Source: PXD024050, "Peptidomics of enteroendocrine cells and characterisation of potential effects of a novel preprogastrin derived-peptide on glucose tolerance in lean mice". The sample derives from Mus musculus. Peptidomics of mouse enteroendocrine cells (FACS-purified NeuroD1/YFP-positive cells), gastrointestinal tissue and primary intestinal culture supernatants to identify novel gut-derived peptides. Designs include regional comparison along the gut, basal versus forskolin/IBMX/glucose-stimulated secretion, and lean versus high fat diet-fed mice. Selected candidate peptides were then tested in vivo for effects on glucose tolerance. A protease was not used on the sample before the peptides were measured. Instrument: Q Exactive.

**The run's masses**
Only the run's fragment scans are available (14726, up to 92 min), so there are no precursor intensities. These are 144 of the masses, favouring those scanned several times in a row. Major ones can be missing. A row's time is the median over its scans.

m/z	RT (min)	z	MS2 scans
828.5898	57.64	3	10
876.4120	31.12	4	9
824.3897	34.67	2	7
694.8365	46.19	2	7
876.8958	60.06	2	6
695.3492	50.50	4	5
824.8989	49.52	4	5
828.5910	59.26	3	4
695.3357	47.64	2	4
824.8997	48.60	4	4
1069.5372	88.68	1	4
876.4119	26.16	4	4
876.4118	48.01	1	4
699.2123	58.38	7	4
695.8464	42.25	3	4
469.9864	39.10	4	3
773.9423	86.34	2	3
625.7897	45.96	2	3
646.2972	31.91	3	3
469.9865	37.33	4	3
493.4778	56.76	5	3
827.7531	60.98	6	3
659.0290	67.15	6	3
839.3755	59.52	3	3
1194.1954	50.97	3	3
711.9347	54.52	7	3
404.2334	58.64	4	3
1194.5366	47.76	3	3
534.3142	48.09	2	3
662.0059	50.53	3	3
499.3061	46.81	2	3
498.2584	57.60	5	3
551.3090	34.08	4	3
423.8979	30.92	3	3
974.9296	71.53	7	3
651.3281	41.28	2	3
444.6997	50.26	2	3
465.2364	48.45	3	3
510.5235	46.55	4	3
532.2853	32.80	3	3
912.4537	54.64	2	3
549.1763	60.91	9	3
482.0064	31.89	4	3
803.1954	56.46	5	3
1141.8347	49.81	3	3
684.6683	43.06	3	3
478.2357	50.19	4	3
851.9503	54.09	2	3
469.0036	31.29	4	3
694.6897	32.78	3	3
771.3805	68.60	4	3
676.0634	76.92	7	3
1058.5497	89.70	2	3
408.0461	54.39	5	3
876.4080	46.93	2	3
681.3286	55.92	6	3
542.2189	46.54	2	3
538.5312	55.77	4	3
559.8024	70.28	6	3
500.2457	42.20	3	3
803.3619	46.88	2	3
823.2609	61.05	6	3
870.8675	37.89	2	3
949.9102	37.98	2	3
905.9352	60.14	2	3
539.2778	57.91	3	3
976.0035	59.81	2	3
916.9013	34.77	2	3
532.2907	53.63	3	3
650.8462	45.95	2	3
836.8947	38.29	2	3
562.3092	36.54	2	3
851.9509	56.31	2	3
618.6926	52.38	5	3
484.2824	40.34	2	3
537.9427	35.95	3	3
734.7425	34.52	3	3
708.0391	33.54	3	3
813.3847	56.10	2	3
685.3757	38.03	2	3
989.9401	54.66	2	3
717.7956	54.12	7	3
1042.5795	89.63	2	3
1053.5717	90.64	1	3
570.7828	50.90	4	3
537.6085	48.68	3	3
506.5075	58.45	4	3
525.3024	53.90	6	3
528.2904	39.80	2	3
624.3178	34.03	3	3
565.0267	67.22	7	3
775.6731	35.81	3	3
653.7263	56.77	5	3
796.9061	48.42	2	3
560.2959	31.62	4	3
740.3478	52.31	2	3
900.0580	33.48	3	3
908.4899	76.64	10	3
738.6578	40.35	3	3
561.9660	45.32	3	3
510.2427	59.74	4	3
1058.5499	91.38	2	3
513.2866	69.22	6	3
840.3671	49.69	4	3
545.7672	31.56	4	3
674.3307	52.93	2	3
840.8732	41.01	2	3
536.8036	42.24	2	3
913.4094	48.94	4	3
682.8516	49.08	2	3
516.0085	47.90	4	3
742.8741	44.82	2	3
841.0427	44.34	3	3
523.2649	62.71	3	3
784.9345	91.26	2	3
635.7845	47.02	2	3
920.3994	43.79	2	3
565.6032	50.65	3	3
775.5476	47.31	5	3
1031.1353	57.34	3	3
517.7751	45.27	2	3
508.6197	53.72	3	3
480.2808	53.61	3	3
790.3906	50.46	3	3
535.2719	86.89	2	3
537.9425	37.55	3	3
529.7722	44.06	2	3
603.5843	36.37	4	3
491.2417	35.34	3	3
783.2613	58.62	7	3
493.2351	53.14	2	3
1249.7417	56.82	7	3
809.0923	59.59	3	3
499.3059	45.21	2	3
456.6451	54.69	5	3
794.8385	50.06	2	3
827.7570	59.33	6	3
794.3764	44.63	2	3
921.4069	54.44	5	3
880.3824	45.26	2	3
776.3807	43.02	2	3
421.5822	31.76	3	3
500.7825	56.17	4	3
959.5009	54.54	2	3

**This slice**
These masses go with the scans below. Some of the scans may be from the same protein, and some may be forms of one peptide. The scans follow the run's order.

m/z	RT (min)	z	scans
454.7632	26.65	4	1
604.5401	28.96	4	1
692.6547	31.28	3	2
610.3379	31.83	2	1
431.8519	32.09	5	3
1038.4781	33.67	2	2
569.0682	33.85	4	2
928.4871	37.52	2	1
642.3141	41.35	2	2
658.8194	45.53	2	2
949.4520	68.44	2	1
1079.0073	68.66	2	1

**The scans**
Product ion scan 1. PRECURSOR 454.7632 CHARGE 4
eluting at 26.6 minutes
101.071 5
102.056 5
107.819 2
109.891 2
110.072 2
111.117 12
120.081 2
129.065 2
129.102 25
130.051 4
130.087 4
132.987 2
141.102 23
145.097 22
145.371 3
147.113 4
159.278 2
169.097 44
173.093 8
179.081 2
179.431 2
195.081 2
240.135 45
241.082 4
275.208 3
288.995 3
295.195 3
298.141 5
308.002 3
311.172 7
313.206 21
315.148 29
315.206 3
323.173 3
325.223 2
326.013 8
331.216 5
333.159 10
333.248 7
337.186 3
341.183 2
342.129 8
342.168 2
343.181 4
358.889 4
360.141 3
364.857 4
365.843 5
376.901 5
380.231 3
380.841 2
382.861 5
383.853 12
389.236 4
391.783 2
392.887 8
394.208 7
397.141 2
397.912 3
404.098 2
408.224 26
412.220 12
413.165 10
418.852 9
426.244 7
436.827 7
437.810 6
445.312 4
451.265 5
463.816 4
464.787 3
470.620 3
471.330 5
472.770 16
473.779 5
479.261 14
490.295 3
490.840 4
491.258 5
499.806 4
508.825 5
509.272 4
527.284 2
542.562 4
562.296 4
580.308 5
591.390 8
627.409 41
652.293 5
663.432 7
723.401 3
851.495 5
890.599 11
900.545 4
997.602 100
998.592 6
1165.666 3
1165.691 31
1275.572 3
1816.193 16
Peak assignments:
147.113,y1 +K
275.208,y2 +K
471.330,y4 +PV
900.545,y8
997.602,y9 +P
1165.691,y11 +PA
389.236,y11^3
173.093,b2 +TA
341.183,b4 +PA
412.220,b5 +A
509.272,b6 +P
580.308,b7 +A
129.102,y1-H2O
130.087,y1-NH3
490.295,y9-H2O^2
323.173,b4-H2O
394.208,b5-H2O
491.258,b6-H2O
562.296,b7-H2O
145.097,a2
240.135,int APA
298.141,int PAE
311.172,int APAA
325.223,int PVK
337.186,int PAAP
408.224,int PAAPA
479.261,int PAAPAA
527.284,int PAEKT
102.056,E immonium
Best hit: TAPAAPAAPAPAEKTPVKK
ID confidence: high
Protein: Histone H1.4 (H1-4, P43274)

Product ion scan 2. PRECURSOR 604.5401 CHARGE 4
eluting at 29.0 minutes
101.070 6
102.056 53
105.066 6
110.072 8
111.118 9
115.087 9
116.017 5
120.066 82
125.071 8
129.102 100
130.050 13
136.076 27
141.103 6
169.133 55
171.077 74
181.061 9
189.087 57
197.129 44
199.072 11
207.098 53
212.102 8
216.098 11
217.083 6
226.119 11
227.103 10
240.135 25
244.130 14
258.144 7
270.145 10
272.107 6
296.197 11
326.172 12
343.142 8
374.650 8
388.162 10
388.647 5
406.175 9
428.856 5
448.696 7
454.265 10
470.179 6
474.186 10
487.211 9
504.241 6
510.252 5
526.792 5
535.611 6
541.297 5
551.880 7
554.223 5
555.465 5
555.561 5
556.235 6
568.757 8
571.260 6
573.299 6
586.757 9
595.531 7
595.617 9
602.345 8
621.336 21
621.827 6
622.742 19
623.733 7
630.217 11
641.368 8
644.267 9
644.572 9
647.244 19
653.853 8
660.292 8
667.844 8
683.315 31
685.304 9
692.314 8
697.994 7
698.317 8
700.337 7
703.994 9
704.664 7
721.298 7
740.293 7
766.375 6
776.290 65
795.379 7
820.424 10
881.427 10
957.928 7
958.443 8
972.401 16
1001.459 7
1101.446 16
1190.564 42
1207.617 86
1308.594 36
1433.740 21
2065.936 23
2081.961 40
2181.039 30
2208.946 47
Peak assignments:
120.066,y1 +T
207.098,y2 +S
820.424,y15^2
244.130,b2 +KD
487.211,b4 +EN
647.244,b5 +C[Carbamidomethyl]
776.290,b6 +E
388.647,b6^2
972.401,b8 +PV
1101.446,b9 +E
703.994,b18^3
102.056,y1-H2O
189.087,y2-H2O
226.119,b2-H2O
227.103,b2-NH3
470.179,b4-NH3
630.217,b5-NH3
1308.594,b11-H2O
296.197,int PVV
326.172,int EPV
454.265,int PVEK
101.070,Q immonium
Best hit: KDENC[Carbamidomethyl]EPVEKPEDKSQPVVST
ID confidence: fairly high
Protein: Protein FAM114A2 (Fam114a2, Q8VE88)

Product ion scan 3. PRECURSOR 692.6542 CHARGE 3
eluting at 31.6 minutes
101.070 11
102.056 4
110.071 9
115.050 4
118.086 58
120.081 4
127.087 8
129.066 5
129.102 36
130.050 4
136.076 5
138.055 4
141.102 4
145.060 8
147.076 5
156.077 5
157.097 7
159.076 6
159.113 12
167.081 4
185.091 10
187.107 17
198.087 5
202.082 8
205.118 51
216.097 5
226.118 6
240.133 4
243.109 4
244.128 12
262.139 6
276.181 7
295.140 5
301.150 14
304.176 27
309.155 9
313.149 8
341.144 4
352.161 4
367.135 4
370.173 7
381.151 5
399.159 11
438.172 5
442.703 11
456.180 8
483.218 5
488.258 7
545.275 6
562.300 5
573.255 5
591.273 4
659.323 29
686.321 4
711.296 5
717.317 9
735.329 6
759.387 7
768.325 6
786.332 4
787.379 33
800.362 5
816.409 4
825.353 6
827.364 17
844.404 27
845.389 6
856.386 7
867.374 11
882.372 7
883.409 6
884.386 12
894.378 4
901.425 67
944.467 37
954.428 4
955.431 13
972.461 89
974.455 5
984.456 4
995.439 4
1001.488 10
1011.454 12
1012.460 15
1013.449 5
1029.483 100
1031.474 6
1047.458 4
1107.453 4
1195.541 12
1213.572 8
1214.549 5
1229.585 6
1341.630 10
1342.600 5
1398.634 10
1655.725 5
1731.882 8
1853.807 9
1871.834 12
Peak assignments:
118.086,y1 +V
205.118,y2 +S
262.139,y3 +G
591.273,y8
735.329,y10 +GS
1047.458,y13 +PSQ
304.176,b2 +RF
488.258,b4 +PS
545.275,b5 +G
659.323,b6 +N
787.379,b7 +Q
844.404,b8 +G
901.425,b9 +G
972.461,b10 +A
1029.483,b11 +G
1213.572,b13 +PS
1341.630,b14 +Q
1398.634,b15 +G
800.362,b18^2 +SGG
1871.834,b22
187.107,y2-H2O
244.128,y3-H2O
301.150,y4-H2O
573.255,y8-H2O
717.317,y10-H2O
1214.549,y16-H2O
827.364,b8-NH3
883.409,b9-H2O
884.386,b9-NH3
442.703,b9-NH3^2
955.431,b10-NH3
1012.460,b11-NH3
1195.541,b13-H2O
1853.807,b22-H2O
276.181,a2
759.387,a7
816.409,a8
944.467,a10
1001.488,a11
115.050,int GG
129.066,int GA
145.060,int SG
157.097,int PS-CO
159.076,int GT
167.081,int PS-H2O
185.091,int PS
198.087,int SQ-H2O
202.082,int GSG
216.097,int SQ
226.118,int AGP
243.109,int NQ
295.140,int PSQ-H2O
313.149,int PSQ
370.173,int GPSQ
101.070,Q immonium
120.081,F immonium
Best hit: RFPSGNQGGAGPSQGSGGGTGGSV
ID confidence: high
Protein: Transitional endoplasmic reticulum ATPase (Vcp, Q01853)

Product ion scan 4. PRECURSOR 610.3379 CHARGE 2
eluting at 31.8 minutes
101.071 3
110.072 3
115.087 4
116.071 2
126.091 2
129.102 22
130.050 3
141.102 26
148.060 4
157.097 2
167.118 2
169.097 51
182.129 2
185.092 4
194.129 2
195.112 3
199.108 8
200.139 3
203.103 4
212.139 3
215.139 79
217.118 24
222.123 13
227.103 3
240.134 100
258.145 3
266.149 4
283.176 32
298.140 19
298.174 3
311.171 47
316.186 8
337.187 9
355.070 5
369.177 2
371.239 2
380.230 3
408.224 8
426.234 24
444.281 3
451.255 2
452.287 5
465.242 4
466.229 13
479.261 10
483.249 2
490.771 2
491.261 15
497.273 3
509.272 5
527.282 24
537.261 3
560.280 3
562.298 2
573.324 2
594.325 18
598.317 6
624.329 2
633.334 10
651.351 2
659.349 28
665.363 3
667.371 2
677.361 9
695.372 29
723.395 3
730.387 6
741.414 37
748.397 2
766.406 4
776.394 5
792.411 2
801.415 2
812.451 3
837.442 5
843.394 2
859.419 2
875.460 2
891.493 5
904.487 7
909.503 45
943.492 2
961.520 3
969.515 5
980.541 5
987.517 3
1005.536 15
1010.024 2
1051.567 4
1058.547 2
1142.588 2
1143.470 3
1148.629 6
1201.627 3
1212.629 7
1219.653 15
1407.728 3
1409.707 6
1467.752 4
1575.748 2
Peak assignments:
215.139,y2 +PV
316.186,y3 +T
444.281,y4 +K
573.324,y5 +E
741.414,y7 +PA
812.451,y8 +A
909.503,y9 +P
980.541,y10 +A
490.771,y10^2
1148.629,y12 +PA
169.097,b2 +AP
240.134,b3 +A
311.171,b4 +A
408.224,b5 +P
479.261,b6 +A
776.394,b9 +PAE
904.487,b10 +K
1005.536,b11 +T
298.174,y3-H2O
891.493,y9-H2O
222.123,b3-H2O
987.517,b11-H2O
141.102,a2
212.139,a3
283.176,a4
380.230,a5
748.397,a9
199.108,int TP
258.145,int EK
266.149,int PAP
298.140,int PAE
337.187,int PAAP
369.177,int APAE
426.234,int PAEK
466.229,int PAPAE
527.282,int PAEKT
594.325,int PAPAEK
Best hit: APAAPAPAEKTPV
ID confidence: high
Protein: Histone H1.4 (H1-4, P43274)

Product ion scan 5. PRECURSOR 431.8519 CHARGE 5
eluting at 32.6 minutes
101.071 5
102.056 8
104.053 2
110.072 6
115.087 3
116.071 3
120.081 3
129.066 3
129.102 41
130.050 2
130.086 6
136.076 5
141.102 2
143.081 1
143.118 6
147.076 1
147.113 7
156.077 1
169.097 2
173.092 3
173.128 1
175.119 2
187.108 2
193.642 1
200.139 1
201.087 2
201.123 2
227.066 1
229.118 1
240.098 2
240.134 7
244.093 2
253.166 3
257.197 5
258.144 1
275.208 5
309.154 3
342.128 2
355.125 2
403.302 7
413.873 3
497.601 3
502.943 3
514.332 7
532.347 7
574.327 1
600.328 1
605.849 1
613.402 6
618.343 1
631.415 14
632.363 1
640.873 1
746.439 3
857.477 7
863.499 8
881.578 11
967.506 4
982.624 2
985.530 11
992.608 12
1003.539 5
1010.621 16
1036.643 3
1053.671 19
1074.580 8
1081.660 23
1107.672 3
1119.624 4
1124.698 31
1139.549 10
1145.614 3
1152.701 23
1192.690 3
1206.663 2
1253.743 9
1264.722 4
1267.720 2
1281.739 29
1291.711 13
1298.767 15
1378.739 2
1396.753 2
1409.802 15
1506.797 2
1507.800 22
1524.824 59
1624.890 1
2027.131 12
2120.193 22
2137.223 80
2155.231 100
Peak assignments:
147.113,y1 +K
275.208,y2 +K
403.302,y3 +K
532.347,y4 +E
631.415,y5 +V
746.439,y6 +D
1003.539,y8 +EQ
1074.580,y9 +A
1145.614,y10 +A
881.578,b8
1010.621,b9 +E
1081.660,b10 +A
1152.701,b11 +A
1281.739,b12 +E
1409.802,b13 +Q
1524.824,b14 +D
129.102,y1-H2O
130.086,y1-NH3
257.197,y2-H2O
193.642,y3-NH3^2
514.332,y4-H2O
613.402,y5-H2O
857.477,y7-NH3
985.530,y8-H2O
992.608,b9-H2O
1264.722,b12-NH3
632.363,b12-H2O^2
1506.797,b14-H2O
1507.800,b14-NH3
143.118,a2
982.624,a9
1053.671,a10
1124.698,a11
1253.743,a12
2155.231,p
101.071,Q immonium
102.056,E immonium
Best hit: GIRAKRAKEAAEQDVEKKK
ID confidence: high
Protein: Large ribosomal subunit protein eL13 (Rpl13, P47963)

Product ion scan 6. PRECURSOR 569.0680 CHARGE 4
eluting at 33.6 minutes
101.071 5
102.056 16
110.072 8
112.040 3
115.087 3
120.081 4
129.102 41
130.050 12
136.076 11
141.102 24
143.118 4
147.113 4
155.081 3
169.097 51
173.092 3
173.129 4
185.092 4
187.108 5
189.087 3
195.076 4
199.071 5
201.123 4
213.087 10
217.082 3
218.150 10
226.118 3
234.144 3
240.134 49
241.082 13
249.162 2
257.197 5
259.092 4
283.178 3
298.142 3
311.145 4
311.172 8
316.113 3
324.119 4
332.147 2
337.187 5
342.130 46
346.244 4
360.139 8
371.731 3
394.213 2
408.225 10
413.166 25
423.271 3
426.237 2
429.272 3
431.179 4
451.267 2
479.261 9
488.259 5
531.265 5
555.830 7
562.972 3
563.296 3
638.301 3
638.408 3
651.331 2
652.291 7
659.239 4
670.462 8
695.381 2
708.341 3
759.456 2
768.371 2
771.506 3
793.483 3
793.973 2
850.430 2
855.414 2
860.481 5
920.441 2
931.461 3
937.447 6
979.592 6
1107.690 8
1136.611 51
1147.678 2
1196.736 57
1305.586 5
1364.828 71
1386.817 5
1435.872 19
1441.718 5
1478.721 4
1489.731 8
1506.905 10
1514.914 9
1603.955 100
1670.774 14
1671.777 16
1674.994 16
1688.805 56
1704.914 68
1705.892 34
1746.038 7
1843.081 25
Peak assignments:
218.150,y2 +KA
346.244,y3 +K
670.462,y6 +PVK
771.506,y7 +T
1196.736,y11
1364.828,y13 +PA
1435.872,y14 +A
1506.905,y15 +A
1603.955,y16 +P
1674.994,y17 +A
1746.038,y18 +A
1843.081,y19 +P
130.050,b1 +[Acetyl]-S
259.092,b2 +E
360.139,b3 +T
431.179,b4 +A
201.123,y2-NH3
793.483,y16-H2O^2
793.973,y16-NH3^2
241.082,b2-H2O
342.130,b3-H2O
413.166,b4-H2O
652.291,b7-H2O
102.056,a1
332.147,a3
141.102,int AP-CO
155.081,int TA-H2O
169.097,int AP
173.092,int TA
240.134,int APA
257.197,int KK
298.142,int PAE
311.172,int APAA
337.187,int PAAP
408.225,int PAAPA
426.237,int PAEK
479.261,int PAAPAA
Best hit: [Acetyl]-SETAPAAPAAPAPAEKTPVKKKA
ID confidence: high
Protein: Histone H1.4 (H1-4, P43274)

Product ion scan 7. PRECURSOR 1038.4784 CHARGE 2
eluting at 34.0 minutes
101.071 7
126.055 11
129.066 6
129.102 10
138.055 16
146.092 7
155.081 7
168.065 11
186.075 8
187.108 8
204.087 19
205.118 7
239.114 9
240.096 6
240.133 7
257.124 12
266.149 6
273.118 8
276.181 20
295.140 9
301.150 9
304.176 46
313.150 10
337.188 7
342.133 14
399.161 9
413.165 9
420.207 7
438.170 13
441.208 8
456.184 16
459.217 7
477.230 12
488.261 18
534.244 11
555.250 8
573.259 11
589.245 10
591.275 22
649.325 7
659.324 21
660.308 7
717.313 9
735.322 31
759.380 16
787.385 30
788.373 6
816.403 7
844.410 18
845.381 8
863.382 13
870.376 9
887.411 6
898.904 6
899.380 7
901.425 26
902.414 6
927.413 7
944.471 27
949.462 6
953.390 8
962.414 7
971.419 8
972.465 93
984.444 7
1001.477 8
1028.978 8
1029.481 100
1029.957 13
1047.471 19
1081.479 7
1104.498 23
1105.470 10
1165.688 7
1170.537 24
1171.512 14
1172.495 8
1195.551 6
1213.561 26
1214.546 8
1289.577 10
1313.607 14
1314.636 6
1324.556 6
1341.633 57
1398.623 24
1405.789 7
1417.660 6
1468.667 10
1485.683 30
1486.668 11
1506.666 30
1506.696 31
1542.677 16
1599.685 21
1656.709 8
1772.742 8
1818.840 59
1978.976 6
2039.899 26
Same neutral mass as scan 3, at another charge, but 2 min later. Shared peaks include scan 3's b10, b11, b13, b14, y2, y8, y10 and y13.
Peak assignments:
205.118,y2 +SV
420.207,y5 +TGG
477.230,y6 +G
534.244,y7 +G
591.275,y8 +G
735.322,y10 +GS
863.382,y11 +Q
1047.471,y13 +PS
1104.498,y14 +G
1289.577,y17 +GGA
304.176,b2 +RF
488.261,b4 +PS
659.324,b6 +GN
787.385,b7 +Q
844.410,b8 +G
901.425,b9 +G
972.465,b10 +A
1029.481,b11 +G
1213.561,b13 +PS
1341.633,b14 +Q
1485.683,b16 +GS
187.108,y2-H2O
301.150,y4-H2O
459.217,y6-H2O
573.259,y8-H2O
717.313,y10-H2O
845.381,y11-H2O
1214.546,y16-H2O
555.250,b12-NH3^2
1195.551,b13-H2O
1468.667,b16-NH3
898.904,b21-H2O^2
927.413,b22-H2O^2
971.419,b23-NH3^2
276.181,a2
944.471,a10
1029.957,p-NH3^2
129.066,int GA
155.081,int GP
273.118,int SQG
295.140,int PSQ-H2O
313.150,int PSQ
101.071,Q immonium
Best hit: RFPSGNQGGAGPSQGSGGGTGGSV
ID confidence: high
Protein: Transitional endoplasmic reticulum ATPase (Vcp, Q01853)

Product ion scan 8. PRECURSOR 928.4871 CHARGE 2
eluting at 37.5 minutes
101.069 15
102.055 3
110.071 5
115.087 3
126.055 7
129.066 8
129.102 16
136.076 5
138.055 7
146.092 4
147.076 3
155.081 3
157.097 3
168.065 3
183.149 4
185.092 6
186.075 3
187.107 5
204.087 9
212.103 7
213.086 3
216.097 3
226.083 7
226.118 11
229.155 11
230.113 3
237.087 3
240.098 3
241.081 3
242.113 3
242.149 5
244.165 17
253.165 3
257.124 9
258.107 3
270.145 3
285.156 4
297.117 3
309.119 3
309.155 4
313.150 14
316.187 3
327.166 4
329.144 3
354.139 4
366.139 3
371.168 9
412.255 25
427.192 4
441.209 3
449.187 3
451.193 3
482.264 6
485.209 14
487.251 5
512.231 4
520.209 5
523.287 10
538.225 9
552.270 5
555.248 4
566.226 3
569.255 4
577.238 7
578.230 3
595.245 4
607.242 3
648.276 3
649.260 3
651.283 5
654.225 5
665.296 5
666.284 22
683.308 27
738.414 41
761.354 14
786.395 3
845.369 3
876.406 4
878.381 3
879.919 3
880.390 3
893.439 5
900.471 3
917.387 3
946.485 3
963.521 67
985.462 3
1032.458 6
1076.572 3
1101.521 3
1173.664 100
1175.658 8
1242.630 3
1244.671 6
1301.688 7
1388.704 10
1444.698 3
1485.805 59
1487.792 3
Peak assignments:
244.165,y2 +PK
412.255,y4 +PA
738.414,y7 +PTQ
963.521,y9 +PQ
482.264,y9^2
1173.664,y11 +PL
1485.805,y15
129.066,b2 +GA
257.124,b3 +Q
371.168,b4 +N
555.248,b6 +PS
683.308,b8 +GA
893.439,b10 +PL
1444.698,b15
129.102,y1-H2O
523.287,y5-NH3
946.485,y9-NH3
240.098,b3-NH3
354.139,b4-NH3
451.193,b5-NH3
538.225,b6-NH3
595.245,b7-NH3
665.296,b8-H2O
666.284,b8-NH3
876.406,b10-NH3
1101.521,b12-NH3
101.069,a2
157.097,int PS-CO
185.092,int PS
212.103,int NP
216.097,int SGA
226.118,int PQ
230.113,int TQ
242.113,int PSG
309.155,int QPT-H2O
313.150,int PSGA
327.166,int QPT
427.192,int QNPS
Best hit: GAQNPSGAPLPQPTQPAPK
ID confidence: high
Protein: Ubiquitin-conjugating enzyme E2 J1 (Ube2j1, Q9JJZ4)

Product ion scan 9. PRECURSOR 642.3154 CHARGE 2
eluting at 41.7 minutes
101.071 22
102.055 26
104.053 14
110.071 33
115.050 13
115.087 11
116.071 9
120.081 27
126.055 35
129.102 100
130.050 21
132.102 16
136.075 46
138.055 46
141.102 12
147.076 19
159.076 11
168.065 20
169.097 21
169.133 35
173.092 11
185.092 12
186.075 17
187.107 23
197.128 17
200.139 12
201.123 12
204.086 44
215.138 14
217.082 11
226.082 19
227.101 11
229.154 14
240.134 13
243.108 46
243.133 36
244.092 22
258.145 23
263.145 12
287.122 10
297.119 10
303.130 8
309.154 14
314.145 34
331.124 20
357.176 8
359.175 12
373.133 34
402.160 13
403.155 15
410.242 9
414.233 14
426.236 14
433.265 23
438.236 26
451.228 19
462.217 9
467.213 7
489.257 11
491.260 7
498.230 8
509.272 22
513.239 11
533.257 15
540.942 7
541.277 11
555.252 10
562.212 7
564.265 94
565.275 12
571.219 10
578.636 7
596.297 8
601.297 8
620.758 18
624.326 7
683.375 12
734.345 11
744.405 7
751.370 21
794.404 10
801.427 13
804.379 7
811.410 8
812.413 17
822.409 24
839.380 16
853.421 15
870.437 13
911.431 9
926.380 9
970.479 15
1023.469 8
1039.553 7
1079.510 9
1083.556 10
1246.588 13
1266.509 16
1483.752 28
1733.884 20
Peak assignments:
132.102,y1 +L
462.217,y5
533.257,y6 +A
970.479,y11
243.108,b2 +NQ
314.145,b3 +A
498.230,b5 +PS
555.252,b6 +G
751.370,b8 +PV
822.409,b9 +A
243.133,y2-H2O
357.176,y4-H2O
226.082,b2-NH3
297.119,b3-NH3
734.345,b8-NH3
101.071,Q immonium
102.055,E immonium
Best hit: NQAPSGPVASGGEL
ID confidence: high
Protein: Clathrin interactor 1 (Clint1, Q99KN9)

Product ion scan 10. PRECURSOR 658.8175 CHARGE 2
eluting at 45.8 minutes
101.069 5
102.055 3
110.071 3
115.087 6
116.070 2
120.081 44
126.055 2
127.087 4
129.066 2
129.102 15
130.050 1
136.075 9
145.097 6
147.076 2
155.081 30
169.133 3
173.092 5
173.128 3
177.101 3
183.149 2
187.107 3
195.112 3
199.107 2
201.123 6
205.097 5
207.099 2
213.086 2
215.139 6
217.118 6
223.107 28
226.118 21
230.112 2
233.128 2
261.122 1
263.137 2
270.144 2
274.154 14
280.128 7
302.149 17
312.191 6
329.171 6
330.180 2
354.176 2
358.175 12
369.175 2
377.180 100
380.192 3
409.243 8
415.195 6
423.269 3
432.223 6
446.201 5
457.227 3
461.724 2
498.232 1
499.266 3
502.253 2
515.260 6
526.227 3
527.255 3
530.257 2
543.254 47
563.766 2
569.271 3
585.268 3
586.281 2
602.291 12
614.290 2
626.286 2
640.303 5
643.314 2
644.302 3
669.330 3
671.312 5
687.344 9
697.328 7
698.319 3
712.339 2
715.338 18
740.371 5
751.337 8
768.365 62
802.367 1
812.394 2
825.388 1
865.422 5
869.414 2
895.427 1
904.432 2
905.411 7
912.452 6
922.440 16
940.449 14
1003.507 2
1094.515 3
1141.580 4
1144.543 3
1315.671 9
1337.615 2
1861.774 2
Peak assignments:
223.107,y2 +FG
280.128,y3 +G
377.180,y4 +P
602.291,y6 +PQ
1144.543,y11
173.092,b2 +TA
270.144,b3 +P
530.257,b5 +PY
715.338,b7 +GQ
812.394,b8 +P
940.449,b9 +Q
1094.515,b11 +PG
205.097,y2-H2O
585.268,y6-NH3
155.081,b2-H2O
569.271,b6-H2O
697.328,b7-H2O
698.319,b7-NH3
922.440,b9-H2O
145.097,a2
687.344,a7
912.452,a9
195.112,int PP
226.118,int QP
233.128,int PY-CO
261.122,int PY
302.149,int PGF
354.176,int QPQ
358.175,int PPY
380.192,int PQPG
415.195,int PPYG
446.201,int PYGQ
543.254,int PPYGQ
640.303,int PPYGQP
671.312,int PYGQPQ
101.069,Q immonium
120.081,F immonium
136.075,Y immonium
Best hit: TAPPYGQPQPGFG
ID confidence: high
Protein: Clathrin heavy chain 1 (Cltc, Q68FD5)

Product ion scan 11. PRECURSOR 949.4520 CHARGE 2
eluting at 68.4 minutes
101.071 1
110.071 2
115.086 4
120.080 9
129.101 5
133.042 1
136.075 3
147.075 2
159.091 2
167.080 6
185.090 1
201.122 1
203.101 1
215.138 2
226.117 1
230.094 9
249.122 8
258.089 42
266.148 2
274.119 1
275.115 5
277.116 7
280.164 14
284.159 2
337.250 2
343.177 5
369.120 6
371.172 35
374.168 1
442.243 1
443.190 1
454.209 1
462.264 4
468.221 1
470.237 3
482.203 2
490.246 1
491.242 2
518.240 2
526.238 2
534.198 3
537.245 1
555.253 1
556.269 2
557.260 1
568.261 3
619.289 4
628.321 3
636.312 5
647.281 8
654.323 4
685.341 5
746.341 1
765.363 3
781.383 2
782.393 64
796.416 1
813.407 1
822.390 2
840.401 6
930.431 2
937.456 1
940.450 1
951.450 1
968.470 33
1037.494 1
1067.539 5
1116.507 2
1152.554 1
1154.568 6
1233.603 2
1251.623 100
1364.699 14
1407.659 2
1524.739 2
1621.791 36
Peak assignments:
215.138,y2 +PV
628.321,y5 +PC[Carbamidomethyl]R
685.341,y6 +G
782.393,y7 +P
968.470,y8 +W
1067.539,y9 +V
1154.568,y10 +S
1251.623,y11 +P
1364.699,y12 +L
1524.739,y13 +C[Carbamidomethyl]
1621.791,y14 +P
277.116,b2 +FE
374.168,b3 +P
534.198,b4 +C[Carbamidomethyl]
647.281,b5 +L
930.431,b8 +PSV
1116.507,b9 +W
765.363,y7-NH3
951.450,y8-NH3
1233.603,y11-H2O
249.122,a2
619.289,a5
940.450,p-H2O^2
167.080,int PS-H2O
185.090,int PS
230.094,int PC[Carbamidomethyl]-CO
258.089,int PC[Carbamidomethyl]
266.148,int PSV-H2O
274.119,int C[Carbamidomethyl]L
284.159,int PSV
371.172,int PC[Carbamidomethyl]L
468.221,int PC[Carbamidomethyl]LP
470.237,int PSVW
555.253,int PC[Carbamidomethyl]LPS
568.261,int PGPC[Carbamidomethyl]R
654.323,int PC[Carbamidomethyl]LPSV
120.080,F immonium
133.042,C(cam) immonium
159.091,W immonium
Best hit: FEPC[Carbamidomethyl]LPSVWPGPC[Carbamidomethyl]RPV
ID confidence: fairly high
Protein: Small proline-rich protein 2A1 (Sprr2a1, Q9CQK8)

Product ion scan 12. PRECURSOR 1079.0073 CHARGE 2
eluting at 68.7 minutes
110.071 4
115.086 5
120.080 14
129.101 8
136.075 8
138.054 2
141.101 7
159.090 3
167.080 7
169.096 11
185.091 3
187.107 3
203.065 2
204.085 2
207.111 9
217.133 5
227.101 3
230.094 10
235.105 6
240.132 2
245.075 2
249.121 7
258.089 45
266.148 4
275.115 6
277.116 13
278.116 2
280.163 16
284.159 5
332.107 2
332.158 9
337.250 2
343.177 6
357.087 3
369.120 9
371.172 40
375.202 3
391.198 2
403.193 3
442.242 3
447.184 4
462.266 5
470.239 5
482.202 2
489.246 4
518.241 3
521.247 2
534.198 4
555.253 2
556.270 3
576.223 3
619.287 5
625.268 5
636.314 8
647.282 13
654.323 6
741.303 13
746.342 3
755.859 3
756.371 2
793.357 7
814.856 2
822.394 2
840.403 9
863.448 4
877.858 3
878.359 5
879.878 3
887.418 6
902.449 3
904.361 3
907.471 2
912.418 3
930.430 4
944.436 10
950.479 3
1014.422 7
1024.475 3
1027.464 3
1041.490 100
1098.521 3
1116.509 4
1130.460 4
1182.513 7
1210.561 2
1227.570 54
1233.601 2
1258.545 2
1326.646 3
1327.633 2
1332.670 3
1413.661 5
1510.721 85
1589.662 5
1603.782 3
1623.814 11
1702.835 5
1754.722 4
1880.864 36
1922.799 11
Compared with scan 11, the neutral mass is about 259.11 Da heavier. The peaks in common include scan 11's b2, b4, b5, b8 and b9. Moved by the same mass: scan 11's y5 to 887.418 (y7 here), y6 to 944.436 (y8 here), y7 to 1041.490 (y9 here), y8 to 1227.570 (y10 here), y9 to 1326.646 (y11 here).
Peak assignments:
278.116,y2 +VC[Carbamidomethyl]
887.418,y7
944.436,y8 +G
1041.490,y9 +P
521.247,y9^2
1227.570,y10 +W
1326.646,y11 +V
1413.661,y12 +S
1510.721,y13 +P
755.859,y13^2
1623.814,y14 +L
1880.864,y16 +PC[Carbamidomethyl]
277.116,b2 +FE
534.198,b4 +PC[Carbamidomethyl]
647.282,b5 +L
930.430,b8 +PSV
1116.509,b9 +W
1024.475,y9-NH3
912.418,b8-H2O
249.121,a2
619.287,a5
167.080,int PS-H2O
169.096,int SV-H2O
185.091,int PS
187.107,int SV
227.101,int EP
230.094,int PC[Carbamidomethyl]-CO
258.089,int PC[Carbamidomethyl]
266.148,int PSV-H2O
284.159,int PSV
371.172,int PC[Carbamidomethyl]L
470.239,int PSVW
555.253,int PC[Carbamidomethyl]LPS
654.323,int PC[Carbamidomethyl]LPSV
120.080,F immonium
159.090,W immonium
Best hit: FEPC[Carbamidomethyl]LPSVWPGPC[Carbamidomethyl]RPVVC[Carbamidomethyl]
ID confidence: high
Protein: Small proline-rich protein 2A1 (Sprr2a1, Q9CQK8)

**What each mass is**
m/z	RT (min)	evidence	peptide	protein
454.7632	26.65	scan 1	TAPAAPAAPAPAEKTPVKK	H1-4
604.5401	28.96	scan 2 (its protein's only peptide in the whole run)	KDENC[Carbamidomethyl]EPVEKPEDKSQPVVST	Fam114a2 (rests on one peptide)
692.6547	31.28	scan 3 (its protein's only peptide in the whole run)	RFPSGNQGGAGPSQGSGGGTGGSV	Vcp (rests on one peptide)
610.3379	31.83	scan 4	APAAPAPAEKTPV	H1-4
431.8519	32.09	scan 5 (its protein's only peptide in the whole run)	GIRAKRAKEAAEQDVEKKK	Rpl13 (rests on one peptide)
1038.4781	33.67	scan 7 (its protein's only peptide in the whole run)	RFPSGNQGGAGPSQGSGGGTGGSV	Vcp (rests on one peptide)
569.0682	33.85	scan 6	[Acetyl]-SETAPAAPAAPAPAEKTPVKKKA	H1-4
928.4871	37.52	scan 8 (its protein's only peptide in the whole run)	GAQNPSGAPLPQPTQPAPK	Ube2j1 (rests on one peptide)
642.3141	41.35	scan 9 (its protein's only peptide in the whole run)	NQAPSGPVASGGEL	Clint1 (rests on one peptide)
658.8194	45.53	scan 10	TAPPYGQPQPGFG	Cltc
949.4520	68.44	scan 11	FEPC[Carbamidomethyl]LPSVWPGPC[Carbamidomethyl]RPV	Sprr2a1
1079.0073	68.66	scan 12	FEPC[Carbamidomethyl]LPSVWPGPC[Carbamidomethyl]RPVVC[Carbamidomethyl]	Sprr2a1

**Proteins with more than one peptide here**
- Scans 1, 4 and 6: 3 peptides of Histone H1.4 (H1-4, P43274). These scans cover residues 2-24 of its 219 residues.
- Scans 11 and 12: 2 peptides of Small proline-rich protein 2A1 (Sprr2a1, Q9CQK8). These scans cover residues 42-59 of its 83 residues.